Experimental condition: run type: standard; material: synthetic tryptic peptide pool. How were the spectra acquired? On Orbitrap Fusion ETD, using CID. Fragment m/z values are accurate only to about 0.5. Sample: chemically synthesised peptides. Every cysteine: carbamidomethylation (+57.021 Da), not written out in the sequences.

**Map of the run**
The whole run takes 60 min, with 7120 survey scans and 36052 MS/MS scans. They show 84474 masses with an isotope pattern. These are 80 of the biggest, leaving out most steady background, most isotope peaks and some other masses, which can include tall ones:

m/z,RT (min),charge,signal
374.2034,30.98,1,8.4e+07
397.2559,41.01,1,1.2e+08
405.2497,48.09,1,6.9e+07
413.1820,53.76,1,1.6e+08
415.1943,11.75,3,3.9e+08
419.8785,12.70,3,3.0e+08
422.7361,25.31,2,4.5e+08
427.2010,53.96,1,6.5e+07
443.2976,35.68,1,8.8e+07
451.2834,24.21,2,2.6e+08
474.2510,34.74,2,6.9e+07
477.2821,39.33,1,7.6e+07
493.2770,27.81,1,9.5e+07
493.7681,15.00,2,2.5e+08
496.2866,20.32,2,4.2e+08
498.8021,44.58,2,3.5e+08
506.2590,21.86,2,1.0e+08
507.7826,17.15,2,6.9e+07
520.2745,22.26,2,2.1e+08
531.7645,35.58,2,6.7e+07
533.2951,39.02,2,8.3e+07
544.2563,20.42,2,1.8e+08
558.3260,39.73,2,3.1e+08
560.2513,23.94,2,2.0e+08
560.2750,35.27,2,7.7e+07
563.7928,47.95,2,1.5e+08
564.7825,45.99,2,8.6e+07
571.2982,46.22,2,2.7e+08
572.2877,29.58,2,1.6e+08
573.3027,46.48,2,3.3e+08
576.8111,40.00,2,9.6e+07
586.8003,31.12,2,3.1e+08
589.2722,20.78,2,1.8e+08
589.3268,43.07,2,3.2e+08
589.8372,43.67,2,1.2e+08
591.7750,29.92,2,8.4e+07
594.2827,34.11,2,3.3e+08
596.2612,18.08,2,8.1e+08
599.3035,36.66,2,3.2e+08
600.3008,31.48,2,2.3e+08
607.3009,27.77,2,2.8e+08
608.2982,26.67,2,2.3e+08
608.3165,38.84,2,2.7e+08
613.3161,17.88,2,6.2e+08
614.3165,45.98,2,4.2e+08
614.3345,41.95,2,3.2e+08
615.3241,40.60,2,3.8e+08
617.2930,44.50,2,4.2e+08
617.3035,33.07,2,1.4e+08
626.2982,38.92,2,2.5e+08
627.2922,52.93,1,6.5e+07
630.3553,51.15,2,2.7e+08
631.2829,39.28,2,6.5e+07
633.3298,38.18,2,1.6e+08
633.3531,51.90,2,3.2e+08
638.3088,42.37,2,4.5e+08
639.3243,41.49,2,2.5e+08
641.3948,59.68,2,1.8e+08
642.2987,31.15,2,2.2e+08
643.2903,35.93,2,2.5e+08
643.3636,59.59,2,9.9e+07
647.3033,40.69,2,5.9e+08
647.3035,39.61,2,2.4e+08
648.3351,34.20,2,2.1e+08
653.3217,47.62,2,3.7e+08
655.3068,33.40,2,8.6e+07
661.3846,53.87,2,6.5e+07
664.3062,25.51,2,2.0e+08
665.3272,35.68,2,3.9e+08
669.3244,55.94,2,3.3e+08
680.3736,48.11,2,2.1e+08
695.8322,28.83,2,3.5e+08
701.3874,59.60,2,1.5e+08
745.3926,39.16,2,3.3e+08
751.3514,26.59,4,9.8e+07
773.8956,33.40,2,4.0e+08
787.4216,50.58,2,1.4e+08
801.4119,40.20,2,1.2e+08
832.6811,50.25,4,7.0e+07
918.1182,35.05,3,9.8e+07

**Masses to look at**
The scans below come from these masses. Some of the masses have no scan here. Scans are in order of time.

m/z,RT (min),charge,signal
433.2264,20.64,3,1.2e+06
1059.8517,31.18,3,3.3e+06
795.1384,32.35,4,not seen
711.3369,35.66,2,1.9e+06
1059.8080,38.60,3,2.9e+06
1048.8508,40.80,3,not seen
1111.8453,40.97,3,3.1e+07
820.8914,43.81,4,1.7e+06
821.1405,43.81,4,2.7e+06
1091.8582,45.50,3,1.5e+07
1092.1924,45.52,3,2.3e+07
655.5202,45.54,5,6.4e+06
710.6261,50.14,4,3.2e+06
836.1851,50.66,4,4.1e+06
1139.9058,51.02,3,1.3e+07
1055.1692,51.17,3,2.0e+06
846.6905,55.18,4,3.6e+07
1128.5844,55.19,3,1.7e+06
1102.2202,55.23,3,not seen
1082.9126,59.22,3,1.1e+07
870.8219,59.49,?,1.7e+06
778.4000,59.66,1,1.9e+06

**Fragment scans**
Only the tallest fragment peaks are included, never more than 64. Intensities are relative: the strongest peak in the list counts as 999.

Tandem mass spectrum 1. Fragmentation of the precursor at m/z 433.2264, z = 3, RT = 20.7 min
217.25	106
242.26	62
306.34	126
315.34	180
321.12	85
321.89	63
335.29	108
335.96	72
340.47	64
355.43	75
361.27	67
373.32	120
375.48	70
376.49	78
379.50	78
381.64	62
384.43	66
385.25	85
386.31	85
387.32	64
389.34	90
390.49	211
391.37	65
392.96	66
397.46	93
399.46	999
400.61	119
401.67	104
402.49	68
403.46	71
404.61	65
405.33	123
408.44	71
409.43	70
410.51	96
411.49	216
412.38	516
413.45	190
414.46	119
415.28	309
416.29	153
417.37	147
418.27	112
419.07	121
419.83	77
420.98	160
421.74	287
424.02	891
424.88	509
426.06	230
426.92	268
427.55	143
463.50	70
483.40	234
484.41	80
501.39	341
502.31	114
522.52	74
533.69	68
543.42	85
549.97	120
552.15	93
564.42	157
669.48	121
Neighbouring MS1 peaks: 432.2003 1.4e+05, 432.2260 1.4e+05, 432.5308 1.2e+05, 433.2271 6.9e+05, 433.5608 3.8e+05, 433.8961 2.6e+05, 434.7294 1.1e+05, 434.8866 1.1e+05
Annotation: -
Peptide matches: not identified

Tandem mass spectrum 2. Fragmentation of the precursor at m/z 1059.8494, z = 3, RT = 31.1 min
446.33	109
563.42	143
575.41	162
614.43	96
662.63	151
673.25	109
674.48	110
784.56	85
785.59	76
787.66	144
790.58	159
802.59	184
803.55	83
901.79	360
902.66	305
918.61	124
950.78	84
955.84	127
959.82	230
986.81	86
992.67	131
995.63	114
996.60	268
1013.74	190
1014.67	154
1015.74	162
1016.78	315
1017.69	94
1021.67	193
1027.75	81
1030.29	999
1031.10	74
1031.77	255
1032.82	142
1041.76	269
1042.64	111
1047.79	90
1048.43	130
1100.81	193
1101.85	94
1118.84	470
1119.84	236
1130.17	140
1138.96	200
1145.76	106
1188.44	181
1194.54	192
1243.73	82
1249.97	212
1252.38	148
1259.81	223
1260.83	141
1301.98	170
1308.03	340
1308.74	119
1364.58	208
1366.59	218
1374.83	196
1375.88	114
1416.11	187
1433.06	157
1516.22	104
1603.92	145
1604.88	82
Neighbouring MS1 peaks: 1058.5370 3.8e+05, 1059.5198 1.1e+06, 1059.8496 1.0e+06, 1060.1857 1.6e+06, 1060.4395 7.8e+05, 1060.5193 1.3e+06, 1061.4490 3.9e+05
Annotation:
y18 2+: 1030.29
b10: 1118.84
y8: 901.79
y23 2+: 1308.03
y9: 1016.78
b9: 1031.77
b10 13C: 1119.84
b17 2+: 959.82
b10-H2O: 1100.81
y21 2+: 1194.54
b9-H2O: 1013.74
y7: 802.59
y5: 575.41
b7: 790.58
b9-H2O 13C: 1014.67
b6: 662.63
b14 2+: 787.66
b5: 563.42
b9 13C: 1032.82
b8: 918.61
y6: 674.48
y4: 446.33
b12 2+: 673.25
y10: 1145.76
b27 2+: 1516.22
y9 13C: 1017.69
b10-H2O 13C: 1101.85
y7-H2O: 784.56
b17-H2O 2+: 950.78
y7 13C: 803.55
y11-NH3 or b22-H2O 2+: 1243.73
Peptide matches:
#1 LAQHLVQKLSPENDNDDDEDVQVEVAEK - very strong

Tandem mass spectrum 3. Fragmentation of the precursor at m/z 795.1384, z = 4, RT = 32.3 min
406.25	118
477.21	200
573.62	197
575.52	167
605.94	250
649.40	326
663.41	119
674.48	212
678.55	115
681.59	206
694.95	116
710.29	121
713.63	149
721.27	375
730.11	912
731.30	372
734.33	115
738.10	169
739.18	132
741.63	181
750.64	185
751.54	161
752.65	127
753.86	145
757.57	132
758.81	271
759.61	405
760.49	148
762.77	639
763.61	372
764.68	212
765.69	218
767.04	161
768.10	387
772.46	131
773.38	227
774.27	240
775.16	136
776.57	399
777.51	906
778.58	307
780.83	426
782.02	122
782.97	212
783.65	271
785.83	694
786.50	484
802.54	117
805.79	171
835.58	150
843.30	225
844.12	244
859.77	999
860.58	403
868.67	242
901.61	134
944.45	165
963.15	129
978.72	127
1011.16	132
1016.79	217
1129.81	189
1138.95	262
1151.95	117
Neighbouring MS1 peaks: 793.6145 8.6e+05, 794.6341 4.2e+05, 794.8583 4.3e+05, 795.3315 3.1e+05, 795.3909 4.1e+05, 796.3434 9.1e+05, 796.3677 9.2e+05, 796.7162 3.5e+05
Annotation:
b13 2+: 730.11
b20 2+: 1138.95
b7-NH3: 773.38
y6: 674.48
b15-H2O 2+ or b22 3+: 835.58
y8 or b8-NH3: 901.61
b7-H2O: 772.46
y7: 802.54
Peptide matches:
#1 LAQHLVQKLSPENDNDDDEDVQVEVAEK - strong

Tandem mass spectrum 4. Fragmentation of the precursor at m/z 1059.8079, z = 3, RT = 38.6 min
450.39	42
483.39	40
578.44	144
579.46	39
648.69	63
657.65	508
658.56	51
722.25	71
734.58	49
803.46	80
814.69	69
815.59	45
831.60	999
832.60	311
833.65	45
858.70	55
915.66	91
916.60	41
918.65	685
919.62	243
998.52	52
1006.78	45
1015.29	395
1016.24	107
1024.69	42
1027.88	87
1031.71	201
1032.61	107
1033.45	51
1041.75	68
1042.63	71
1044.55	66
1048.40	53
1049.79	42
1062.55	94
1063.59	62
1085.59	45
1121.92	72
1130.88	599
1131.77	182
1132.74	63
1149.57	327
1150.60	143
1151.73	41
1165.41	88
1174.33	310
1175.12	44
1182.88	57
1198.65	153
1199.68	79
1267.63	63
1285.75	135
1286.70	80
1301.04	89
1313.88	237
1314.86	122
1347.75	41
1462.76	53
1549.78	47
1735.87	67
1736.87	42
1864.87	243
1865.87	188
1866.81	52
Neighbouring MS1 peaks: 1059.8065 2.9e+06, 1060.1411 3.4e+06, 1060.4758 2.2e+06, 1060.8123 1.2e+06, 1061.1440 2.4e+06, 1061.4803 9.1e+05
Annotation:
y7: 831.60
y8: 918.65
b21 2+: 1130.88
y12 2+: 657.65
y19 2+: 1015.29
b10: 1149.57
y7 13C: 832.60
b22 2+: 1174.33
b17: 1864.87
y8 13C: 919.62
y12: 1313.88
y9: 1031.71
b17 13C: 1865.87
y4: 578.44
b10 13C: 1150.60
y12 13C: 1314.86
y9 13C: 1032.61
b9: 1062.55
b8 or y17 2+: 915.66
b25 2+: 1301.04
b22-H2O 2+: 1165.41
y13 2+: 722.25
b16: 1735.87
b9-H2O: 1044.55
b9 13C: 1063.59
y22 2+: 1182.88
y16 2+: 858.70
b13: 1462.76
y6: 734.58
b14: 1549.78
y3: 450.39
b16 13C: 1736.87
y20-H2O 2+: 1049.79
b12: 1347.75
y4 13C: 579.46
Peptide matches:
#1 DPPQECSTFSPTDSGEEPGQLSPGVQFQR - very strong

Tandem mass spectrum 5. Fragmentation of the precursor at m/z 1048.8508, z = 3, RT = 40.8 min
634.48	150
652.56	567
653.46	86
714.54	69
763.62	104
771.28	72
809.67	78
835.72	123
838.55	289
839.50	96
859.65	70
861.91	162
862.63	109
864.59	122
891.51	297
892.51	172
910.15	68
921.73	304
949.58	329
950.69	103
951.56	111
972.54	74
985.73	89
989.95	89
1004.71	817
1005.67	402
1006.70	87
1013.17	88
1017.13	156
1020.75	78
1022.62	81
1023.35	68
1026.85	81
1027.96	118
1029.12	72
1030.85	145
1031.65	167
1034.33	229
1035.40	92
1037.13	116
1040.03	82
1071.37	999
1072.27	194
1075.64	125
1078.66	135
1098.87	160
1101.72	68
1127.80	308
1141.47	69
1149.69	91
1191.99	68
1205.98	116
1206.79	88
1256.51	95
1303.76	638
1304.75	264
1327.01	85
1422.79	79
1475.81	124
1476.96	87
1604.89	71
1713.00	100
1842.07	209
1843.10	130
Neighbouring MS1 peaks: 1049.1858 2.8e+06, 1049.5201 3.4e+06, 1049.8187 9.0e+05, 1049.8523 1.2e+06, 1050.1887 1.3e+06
Annotation:
y21 2+: 1071.37
b8: 1004.71
y13: 1303.76
y13 2+: 652.56
b8 13C: 1005.67
y9: 949.58
y22 2+: 1127.80
b16 2+: 921.73
b7: 891.51
y13 13C: 1304.75
b19 2+: 1034.33
b16: 1842.07
b20 2+: 1098.87
y6: 634.48
y10: 1078.66
b16 13C: 1843.10
y15: 1475.81
b14 2+: 835.72
y23 2+: 1205.98
y7: 763.62
y9 13C: 950.69
b23 2+: 1256.51
y11: 1149.69
y15 13C: 1476.96
y20 2+: 1022.62
b13 2+: 771.28
y16: 1604.89
y17 2+: 859.65
b12 2+: 714.54
b22 2+: 1191.99
y18 2+: 910.15
b9: 1101.72
Peptide matches:
#1 YLSEELRLPPQTLEGDPGAEGEEGTTTVR - very strong

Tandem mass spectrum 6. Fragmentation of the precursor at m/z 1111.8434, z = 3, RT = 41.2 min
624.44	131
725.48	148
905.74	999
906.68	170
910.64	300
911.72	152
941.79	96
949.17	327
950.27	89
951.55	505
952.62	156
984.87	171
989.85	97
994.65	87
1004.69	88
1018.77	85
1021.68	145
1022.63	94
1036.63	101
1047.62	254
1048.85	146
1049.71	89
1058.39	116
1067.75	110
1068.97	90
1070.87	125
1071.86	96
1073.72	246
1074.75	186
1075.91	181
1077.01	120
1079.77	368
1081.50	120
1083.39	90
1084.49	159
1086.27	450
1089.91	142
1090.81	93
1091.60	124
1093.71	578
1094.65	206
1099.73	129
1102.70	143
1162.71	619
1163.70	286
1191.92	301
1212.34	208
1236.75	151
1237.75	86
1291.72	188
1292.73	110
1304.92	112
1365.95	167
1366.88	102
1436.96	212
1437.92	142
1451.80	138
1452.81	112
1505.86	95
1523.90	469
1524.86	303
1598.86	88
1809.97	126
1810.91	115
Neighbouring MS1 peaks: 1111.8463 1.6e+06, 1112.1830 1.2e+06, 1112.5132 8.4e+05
Annotation:
y16 2+: 905.74
y11: 1162.71
y9: 951.55
b13: 1523.90
b18 2+: 1086.27
y17 2+: 949.17
b13 13C: 1524.86
b20 2+: 1191.92
b8: 910.64
y11 13C: 1163.70
y10-H2O: 1047.62
b9: 1073.72
b12: 1436.96
y21 2+: 1212.34
y12: 1291.72
b9 13C: 1074.75
y18 2+: 984.87
b11: 1365.95
y9 13C: 952.62
b8 13C: 911.72
b10: 1236.75
y7: 725.48
b17 2+: 1021.68
b12 13C: 1437.92
y13: 1451.80
y6: 624.44
y16: 1809.97
y16 13C: 1810.91
y13 13C: 1452.81
b22 2+: 1304.92
y12 13C: 1292.73
b11 13C: 1366.88
b16 2+: 941.79
b13-H2O: 1505.86
y14: 1598.86
b10 13C: 1237.75
Peptide matches:
#1 VPTERDLVYYEASPNFCEPNPETGSFGTR with an M+1 precursor - very weak
#2 VPTERDLVYYEASPN[+0.9840]FCEPNPETGSFGTR - very weak

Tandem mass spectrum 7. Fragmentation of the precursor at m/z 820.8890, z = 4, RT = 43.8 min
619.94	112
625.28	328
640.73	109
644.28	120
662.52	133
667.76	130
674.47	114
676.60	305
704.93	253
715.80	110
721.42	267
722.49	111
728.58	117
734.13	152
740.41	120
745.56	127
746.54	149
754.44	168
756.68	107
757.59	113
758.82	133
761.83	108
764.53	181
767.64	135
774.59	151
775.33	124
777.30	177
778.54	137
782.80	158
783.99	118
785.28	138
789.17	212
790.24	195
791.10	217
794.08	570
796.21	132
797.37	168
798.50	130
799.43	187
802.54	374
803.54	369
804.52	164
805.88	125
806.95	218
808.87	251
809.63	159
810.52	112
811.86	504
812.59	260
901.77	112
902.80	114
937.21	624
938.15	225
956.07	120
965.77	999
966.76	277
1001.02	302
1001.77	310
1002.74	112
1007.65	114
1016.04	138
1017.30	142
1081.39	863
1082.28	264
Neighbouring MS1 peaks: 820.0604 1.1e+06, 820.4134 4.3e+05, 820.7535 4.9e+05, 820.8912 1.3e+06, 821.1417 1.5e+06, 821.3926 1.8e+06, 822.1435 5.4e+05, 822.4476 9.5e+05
Annotation:
y17 2+: 965.77
y19 2+: 1081.39
y16 2+ or y7: 937.21
y16 3+ or y10 2+: 625.28
b12 2+: 676.60
y18 2+: 1001.02
y6: 777.30
b7: 746.54
Peptide matches:
#1 VVHELPACTLCAGPLEDAVTIPCGHTFCR - strong

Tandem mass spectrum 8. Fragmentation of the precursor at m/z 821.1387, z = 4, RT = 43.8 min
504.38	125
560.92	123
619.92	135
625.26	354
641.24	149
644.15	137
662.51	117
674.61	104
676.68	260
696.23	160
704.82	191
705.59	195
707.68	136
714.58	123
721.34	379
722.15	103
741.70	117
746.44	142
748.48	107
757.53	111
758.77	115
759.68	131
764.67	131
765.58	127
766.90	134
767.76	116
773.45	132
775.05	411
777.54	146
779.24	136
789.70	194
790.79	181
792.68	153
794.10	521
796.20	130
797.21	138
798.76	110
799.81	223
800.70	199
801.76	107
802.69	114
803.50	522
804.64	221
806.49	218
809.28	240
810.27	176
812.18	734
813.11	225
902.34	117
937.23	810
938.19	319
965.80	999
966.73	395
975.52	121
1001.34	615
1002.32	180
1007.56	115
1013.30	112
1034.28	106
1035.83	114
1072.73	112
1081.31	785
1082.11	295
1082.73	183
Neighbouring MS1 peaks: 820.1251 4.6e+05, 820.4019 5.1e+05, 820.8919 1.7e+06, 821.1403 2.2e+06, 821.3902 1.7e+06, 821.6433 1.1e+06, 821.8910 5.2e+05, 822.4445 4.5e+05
Annotation:
y17 2+: 965.80
y7 or y16 2+: 937.23
y19 2+: 1081.31
y18 2+: 1001.34
y19 3+: 721.34
y16 3+ or y10 2+: 625.26
y6: 777.54
b7: 746.44
b9 2+: 504.38
b10 2+: 560.92
b9: 1007.56
y8: 1034.28
Peptide matches:
#1 VVHELPACTLCAGPLEDAVTIPCGHTFCR with an M+1 precursor - weak
#2 VVHELPACTLCAGPLEDAVTIPCGHTFCR[+0.9840] - very weak
Deamidation and a 13C precursor both add about 1 Da.

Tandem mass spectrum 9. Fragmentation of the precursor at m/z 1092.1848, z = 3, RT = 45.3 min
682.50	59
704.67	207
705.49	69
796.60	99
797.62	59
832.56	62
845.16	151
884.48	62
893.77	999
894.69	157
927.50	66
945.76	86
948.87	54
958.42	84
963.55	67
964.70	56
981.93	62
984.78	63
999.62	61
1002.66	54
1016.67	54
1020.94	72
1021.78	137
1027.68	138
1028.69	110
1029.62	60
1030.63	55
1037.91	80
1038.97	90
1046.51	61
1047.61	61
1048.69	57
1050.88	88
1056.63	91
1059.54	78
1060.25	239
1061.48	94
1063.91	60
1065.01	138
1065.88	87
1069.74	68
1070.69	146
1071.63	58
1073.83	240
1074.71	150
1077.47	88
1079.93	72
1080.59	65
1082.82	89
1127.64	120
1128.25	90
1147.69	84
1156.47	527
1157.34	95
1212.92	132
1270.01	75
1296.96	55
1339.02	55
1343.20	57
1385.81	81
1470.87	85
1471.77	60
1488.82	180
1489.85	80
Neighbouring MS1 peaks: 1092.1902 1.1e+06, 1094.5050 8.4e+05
Annotation:
y16 2+: 893.77
y22 2+: 1156.47
y12 2+: 704.67
y15 2+: 845.16
y23 2+: 1212.92
y14 2+: 796.60
y21 2+: 1128.25
y19 2+: 1050.88
b10: 1077.47
y17 2+: 958.42
y22-H2O 2+: 1147.69
b10-H2O: 1059.54
b8: 963.55
y25 2+: 1343.20
Peptide matches:
#1 ETTEEM[+15.9949]LLGGPGQ[+0.9840]EPPPSPSLDDYVRSISR - very weak

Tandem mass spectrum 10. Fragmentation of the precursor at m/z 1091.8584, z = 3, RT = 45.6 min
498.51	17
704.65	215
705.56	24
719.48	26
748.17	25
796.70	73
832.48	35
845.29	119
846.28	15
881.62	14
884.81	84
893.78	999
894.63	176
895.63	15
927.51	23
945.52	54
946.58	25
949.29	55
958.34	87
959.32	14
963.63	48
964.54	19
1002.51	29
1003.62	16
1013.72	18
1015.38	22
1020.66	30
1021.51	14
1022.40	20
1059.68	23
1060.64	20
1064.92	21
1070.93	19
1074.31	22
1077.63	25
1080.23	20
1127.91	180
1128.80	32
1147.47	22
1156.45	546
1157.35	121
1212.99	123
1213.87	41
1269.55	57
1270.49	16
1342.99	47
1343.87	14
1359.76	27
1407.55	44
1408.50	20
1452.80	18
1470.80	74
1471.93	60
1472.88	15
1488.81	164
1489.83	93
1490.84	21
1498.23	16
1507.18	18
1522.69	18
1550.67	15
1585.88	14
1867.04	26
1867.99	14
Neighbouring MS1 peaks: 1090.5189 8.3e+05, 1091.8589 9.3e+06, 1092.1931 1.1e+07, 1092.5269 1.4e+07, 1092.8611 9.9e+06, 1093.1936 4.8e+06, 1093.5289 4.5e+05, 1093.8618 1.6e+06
Annotation:
y16 2+: 893.78
y22 2+: 1156.45
y12 2+: 704.65
y21 2+: 1127.91
b14: 1488.81
y23 2+: 1212.99
y15 2+: 845.29
b14 13C: 1489.83
y17 2+: 958.34
y16-H2O 2+: 884.81
b14-H2O: 1470.80
y14 2+: 796.70
y24 2+: 1269.55
y17-H2O 2+: 949.29
b8-H2O: 945.52
b8: 963.63
y25 2+: 1342.99
b7-H2O: 832.48
b9: 1020.66
b9-H2O: 1002.51
b13: 1359.76
b18: 1867.04
b6-H2O: 719.48
b8-H2O 13C: 946.58
b10: 1077.63
y13 2+: 748.17
b10-H2O: 1059.68
y28 3+: 1015.38
y18 2+: 1022.40
b8 13C: 964.54
b9-H2O 13C: 1003.62
b9 13C: 1021.51
b15: 1585.88
b18 13C: 1867.99
Peptide matches:
#1 ETTEEM[+15.9949]LLGGPGQEPPPSPSLDDYVRSISR - very strong

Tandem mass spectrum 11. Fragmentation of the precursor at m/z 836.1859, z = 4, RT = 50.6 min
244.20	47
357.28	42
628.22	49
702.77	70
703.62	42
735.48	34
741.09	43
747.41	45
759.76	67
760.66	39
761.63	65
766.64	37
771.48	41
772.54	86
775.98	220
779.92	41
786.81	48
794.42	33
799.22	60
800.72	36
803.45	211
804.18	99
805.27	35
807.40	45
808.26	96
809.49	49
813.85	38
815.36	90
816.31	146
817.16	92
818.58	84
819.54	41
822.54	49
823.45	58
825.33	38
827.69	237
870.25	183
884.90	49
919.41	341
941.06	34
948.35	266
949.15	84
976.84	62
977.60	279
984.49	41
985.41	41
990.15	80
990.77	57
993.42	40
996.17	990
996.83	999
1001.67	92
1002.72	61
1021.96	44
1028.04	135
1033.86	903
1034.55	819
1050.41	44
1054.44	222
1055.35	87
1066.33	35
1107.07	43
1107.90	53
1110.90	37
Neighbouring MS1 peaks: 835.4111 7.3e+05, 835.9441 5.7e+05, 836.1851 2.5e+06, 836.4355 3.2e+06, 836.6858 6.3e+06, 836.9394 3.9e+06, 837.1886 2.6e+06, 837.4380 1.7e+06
Annotation:
y17-H2O 2+: 996.83
y26 3+: 996.17
y27 3+: 1033.86
b17-H2O 2+: 977.60
y18 2+: 1054.44
y22 3+: 870.25
y14 2+: 816.31
y9: 1001.67
y9 13C: 1002.72
b2: 244.20
b3: 357.28
y19 2+: 1110.90
y16 2+: 941.06
b7: 735.48
Peptide matches:
#1 DQLGSSFYSHLPELHIFQIKGEIANQLEK - very strong

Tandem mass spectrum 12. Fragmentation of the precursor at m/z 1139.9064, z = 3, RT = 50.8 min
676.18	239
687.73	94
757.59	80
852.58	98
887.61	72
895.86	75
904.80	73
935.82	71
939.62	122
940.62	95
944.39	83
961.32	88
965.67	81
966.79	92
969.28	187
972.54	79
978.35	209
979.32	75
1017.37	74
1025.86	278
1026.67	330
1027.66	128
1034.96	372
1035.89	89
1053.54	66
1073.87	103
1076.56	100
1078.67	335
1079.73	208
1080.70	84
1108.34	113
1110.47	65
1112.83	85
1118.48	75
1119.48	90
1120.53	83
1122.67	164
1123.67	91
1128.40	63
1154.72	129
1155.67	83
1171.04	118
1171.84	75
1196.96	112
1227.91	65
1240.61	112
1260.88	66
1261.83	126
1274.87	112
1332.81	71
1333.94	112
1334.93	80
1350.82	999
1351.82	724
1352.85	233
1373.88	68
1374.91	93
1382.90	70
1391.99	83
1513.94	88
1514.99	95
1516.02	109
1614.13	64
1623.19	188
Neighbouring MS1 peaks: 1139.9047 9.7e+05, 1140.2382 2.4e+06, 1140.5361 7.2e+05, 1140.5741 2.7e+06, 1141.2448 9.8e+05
Annotation:
y12: 1350.82
y12 13C: 1351.82
b17 2+: 1034.96
b8: 1078.67
y9: 1026.67
b17-H2O 2+: 1025.86
y12 2+: 676.18
b8 13C: 1079.73
y10: 1154.72
y9 13C: 1027.66
y8: 939.62
y21 2+: 1171.04
b10: 1274.87
b20 2+: 1196.96
b21 2+: 1240.61
y7: 852.58
y13 13C: 1514.99
b11 2+: 687.73
y17 2+: 966.79
y13: 1513.94
y10 13C: 1155.67
b7: 965.67
y13 2+: 757.59
y12-H2O: 1332.81
b11: 1373.88
Peptide matches:
#1 RQQELYFLPVVIEDSSYPVQSSTNTM[+15.9949]TIR - strong

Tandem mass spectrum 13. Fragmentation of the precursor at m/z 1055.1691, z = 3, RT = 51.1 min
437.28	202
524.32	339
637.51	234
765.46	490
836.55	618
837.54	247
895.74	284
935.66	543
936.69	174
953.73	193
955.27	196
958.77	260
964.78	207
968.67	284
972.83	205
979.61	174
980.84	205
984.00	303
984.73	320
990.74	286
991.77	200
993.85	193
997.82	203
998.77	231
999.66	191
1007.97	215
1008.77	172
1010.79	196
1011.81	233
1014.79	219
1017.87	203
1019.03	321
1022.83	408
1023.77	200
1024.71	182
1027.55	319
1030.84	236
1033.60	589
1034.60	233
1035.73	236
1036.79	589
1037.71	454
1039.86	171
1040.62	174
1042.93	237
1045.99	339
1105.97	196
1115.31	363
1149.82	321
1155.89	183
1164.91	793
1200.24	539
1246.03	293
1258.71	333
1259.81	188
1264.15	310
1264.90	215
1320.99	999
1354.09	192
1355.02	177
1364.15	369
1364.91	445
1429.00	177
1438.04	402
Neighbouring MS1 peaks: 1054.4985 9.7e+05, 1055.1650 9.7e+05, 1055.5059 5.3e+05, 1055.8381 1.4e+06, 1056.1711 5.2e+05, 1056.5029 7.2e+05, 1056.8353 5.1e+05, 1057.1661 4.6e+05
Annotation:
b23 2+: 1320.99
b20 2+: 1164.91
y7: 836.55
y8: 935.66
b21 2+: 1200.24
y6: 765.46
b25 2+: 1438.04
b24 2+: 1364.15
b19 2+: 1115.31
y4: 524.32
b9: 1258.71
y10: 1149.82
b22 2+: 1264.15
y22 2+: 1246.03
b16 2+: 958.77
y5: 637.51
b17 2+: 1007.97
y26 3+ or y19 2+: 1017.87
y3: 437.28
y18 2+: 953.73
b9 13C: 1259.81
b20-H2O 2+ or y21-NH3 2+: 1155.89
b25-H2O 2+: 1429.00
y8 13C: 936.69
Peptide matches:
#1 LYFLHYEYEPAADSTDVTLVAQLSM[+15.9949]DR - very strong

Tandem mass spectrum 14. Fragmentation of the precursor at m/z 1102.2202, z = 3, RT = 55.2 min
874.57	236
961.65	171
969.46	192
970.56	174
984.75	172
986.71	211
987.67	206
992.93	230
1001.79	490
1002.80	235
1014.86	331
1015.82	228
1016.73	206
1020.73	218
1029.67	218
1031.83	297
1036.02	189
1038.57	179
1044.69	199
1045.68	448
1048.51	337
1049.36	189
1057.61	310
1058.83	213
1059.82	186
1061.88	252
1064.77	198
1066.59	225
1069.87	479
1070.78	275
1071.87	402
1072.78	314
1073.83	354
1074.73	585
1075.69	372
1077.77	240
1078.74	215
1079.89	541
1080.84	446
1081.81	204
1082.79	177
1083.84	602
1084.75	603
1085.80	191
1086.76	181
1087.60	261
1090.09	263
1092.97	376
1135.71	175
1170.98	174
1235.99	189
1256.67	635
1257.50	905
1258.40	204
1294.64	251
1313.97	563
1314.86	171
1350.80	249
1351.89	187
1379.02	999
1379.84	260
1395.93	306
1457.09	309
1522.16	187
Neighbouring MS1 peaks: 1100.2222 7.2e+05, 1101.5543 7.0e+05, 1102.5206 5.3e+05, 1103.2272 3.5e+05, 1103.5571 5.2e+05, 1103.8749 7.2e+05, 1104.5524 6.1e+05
Annotation:
y25 2+: 1379.02
y23 2+: 1257.50
y10: 1074.73
y20 2+: 1079.89
y10 13C: 1075.69
y28 3+: 1014.86
y27 2+: 1457.09
y24 2+: 1350.80
y8: 874.57
Peptide matches:
#1 VYEGVGWNIQGVHTQGYN[+0.9840]NISLGFAFFGTK - very weak
#2 VYEGVGWNIQGVHTQGYNNISLGFAFFGTK with an M+1 precursor - very weak
#3 VYEGVGWNIQGVHTQGYNN[+0.9840]ISLGFAFFGTK - very weak
#4 VYEGVGWNIQGVHTQ[+0.9840]GYNNISLGFAFFGTK - very weak
Deamidation and a 13C precursor both add about 1 Da.

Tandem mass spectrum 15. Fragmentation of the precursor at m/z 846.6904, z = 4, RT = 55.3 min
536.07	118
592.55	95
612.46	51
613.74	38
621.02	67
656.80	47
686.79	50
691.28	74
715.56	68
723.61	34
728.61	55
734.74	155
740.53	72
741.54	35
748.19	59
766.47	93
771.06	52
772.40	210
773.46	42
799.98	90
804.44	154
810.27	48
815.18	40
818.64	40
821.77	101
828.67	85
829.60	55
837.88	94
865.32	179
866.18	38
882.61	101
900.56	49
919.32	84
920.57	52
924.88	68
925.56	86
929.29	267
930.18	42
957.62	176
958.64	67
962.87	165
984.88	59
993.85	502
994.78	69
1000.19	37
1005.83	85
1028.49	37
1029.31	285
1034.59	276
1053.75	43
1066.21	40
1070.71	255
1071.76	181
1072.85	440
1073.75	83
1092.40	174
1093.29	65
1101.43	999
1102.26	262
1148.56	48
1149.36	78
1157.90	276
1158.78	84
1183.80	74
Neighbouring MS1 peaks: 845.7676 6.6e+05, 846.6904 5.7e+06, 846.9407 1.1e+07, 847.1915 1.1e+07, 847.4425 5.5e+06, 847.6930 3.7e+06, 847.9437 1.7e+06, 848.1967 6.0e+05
Annotation:
y19 2+: 1101.43
y16 2+: 993.85
y18 2+: 1072.85
y17 2+: 1029.31
y20 2+: 1157.90
y15 2+: 929.29
b10 or b29 3+: 1070.71
y20 3+: 772.40
b9: 957.62
y25 3+: 962.87
y19 3+: 734.74
b16 2+: 828.67
b11: 1183.80
b7: 740.53
b9 13C: 958.64
b6: 612.46
b8: 900.56
b7 13C: 741.54
Peptide matches:
#1 VALSQLQCGLLGSAEQSFLQLEQENHSLKR - very strong

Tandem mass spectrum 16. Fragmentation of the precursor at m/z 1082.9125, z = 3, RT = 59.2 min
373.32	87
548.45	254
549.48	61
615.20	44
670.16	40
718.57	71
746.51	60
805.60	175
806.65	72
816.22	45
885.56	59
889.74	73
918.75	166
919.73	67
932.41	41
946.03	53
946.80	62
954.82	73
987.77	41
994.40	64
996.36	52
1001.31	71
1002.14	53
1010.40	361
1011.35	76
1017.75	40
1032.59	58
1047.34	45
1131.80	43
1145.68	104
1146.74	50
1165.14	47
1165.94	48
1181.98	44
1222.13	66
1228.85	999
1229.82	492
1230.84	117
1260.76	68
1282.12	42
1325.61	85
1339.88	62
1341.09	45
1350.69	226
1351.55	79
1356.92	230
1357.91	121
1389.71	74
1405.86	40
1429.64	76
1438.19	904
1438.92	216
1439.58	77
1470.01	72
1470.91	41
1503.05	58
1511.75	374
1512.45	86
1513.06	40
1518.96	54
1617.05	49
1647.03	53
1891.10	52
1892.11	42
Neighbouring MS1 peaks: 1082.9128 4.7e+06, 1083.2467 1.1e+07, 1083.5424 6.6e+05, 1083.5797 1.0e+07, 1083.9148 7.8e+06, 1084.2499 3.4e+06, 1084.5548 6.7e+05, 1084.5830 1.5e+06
Annotation:
y11: 1228.85
y26 2+: 1438.19
y11 13C: 1229.82
y27 2+: 1511.75
b18 2+: 1010.40
y4: 548.45
y12: 1356.92
b25 2+: 1350.69
y7: 805.60
y8: 918.75
y12 13C: 1357.91
b11: 1145.68
b3: 373.32
y23 2+: 1325.61
b16 2+: 889.74
y13: 1470.01
y7 13C: 806.65
y6: 718.57
b12: 1260.76
y8 13C: 919.73
y17 2+: 994.40
y12-NH3: 1339.88
y4 13C: 549.48
b9: 885.56
b10: 1032.59
b17 2+: 946.03
b17: 1891.10
b11 13C: 1146.74
y14: 1617.05
b21 2+: 1165.14
b15 2+: 816.22
y20 2+: 1181.98
y10: 1131.80
y22 2+: 1282.12
b17 13C: 1892.11
y13 13C: 1470.91
y9: 1017.75
Peptide matches:
#1 PQFPGASAEFIDKLEFIQPNVISGIPIYR - very strong

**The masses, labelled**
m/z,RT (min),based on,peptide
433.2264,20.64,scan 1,unknown
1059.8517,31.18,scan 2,LAQHLVQKLSPENDNDDDEDVQVEVAEK
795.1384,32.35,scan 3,LAQHLVQKLSPENDNDDDEDVQVEVAEK
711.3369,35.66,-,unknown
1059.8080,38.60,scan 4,DPPQECSTFSPTDSGEEPGQLSPGVQFQR
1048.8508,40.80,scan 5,YLSEELRLPPQTLEGDPGAEGEEGTTTVR
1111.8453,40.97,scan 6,VPTERDLVYYEASPNFCEPNPETGSFGTR with an M+1 precursor (only a guess)
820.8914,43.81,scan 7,VVHELPACTLCAGPLEDAVTIPCGHTFCR
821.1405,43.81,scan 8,VVHELPACTLCAGPLEDAVTIPCGHTFCR with an M+1 precursor (only a guess)
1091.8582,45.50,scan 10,ETTEEM[+15.9949]LLGGPGQEPPPSPSLDDYVRSISR
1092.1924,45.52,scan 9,ETTEEM[+15.9949]LLGGPGQ[+0.9840]EPPPSPSLDDYVRSISR (only a guess)
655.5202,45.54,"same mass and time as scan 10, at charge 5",ETTEEM[+15.9949]LLGGPGQEPPPSPSLDDYVRSISR
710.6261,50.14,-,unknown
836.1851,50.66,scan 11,DQLGSSFYSHLPELHIFQIKGEIANQLEK
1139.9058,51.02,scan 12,RQQELYFLPVVIEDSSYPVQSSTNTM[+15.9949]TIR
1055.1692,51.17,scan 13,LYFLHYEYEPAADSTDVTLVAQLSM[+15.9949]DR
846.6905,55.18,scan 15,VALSQLQCGLLGSAEQSFLQLEQENHSLKR
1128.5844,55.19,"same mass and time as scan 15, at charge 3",VALSQLQCGLLGSAEQSFLQLEQENHSLKR
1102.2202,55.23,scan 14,VYEGVGWNIQGVHTQGYN[+0.9840]NISLGFAFFGTK (only a guess)
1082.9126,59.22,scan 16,PQFPGASAEFIDKLEFIQPNVISGIPIYR
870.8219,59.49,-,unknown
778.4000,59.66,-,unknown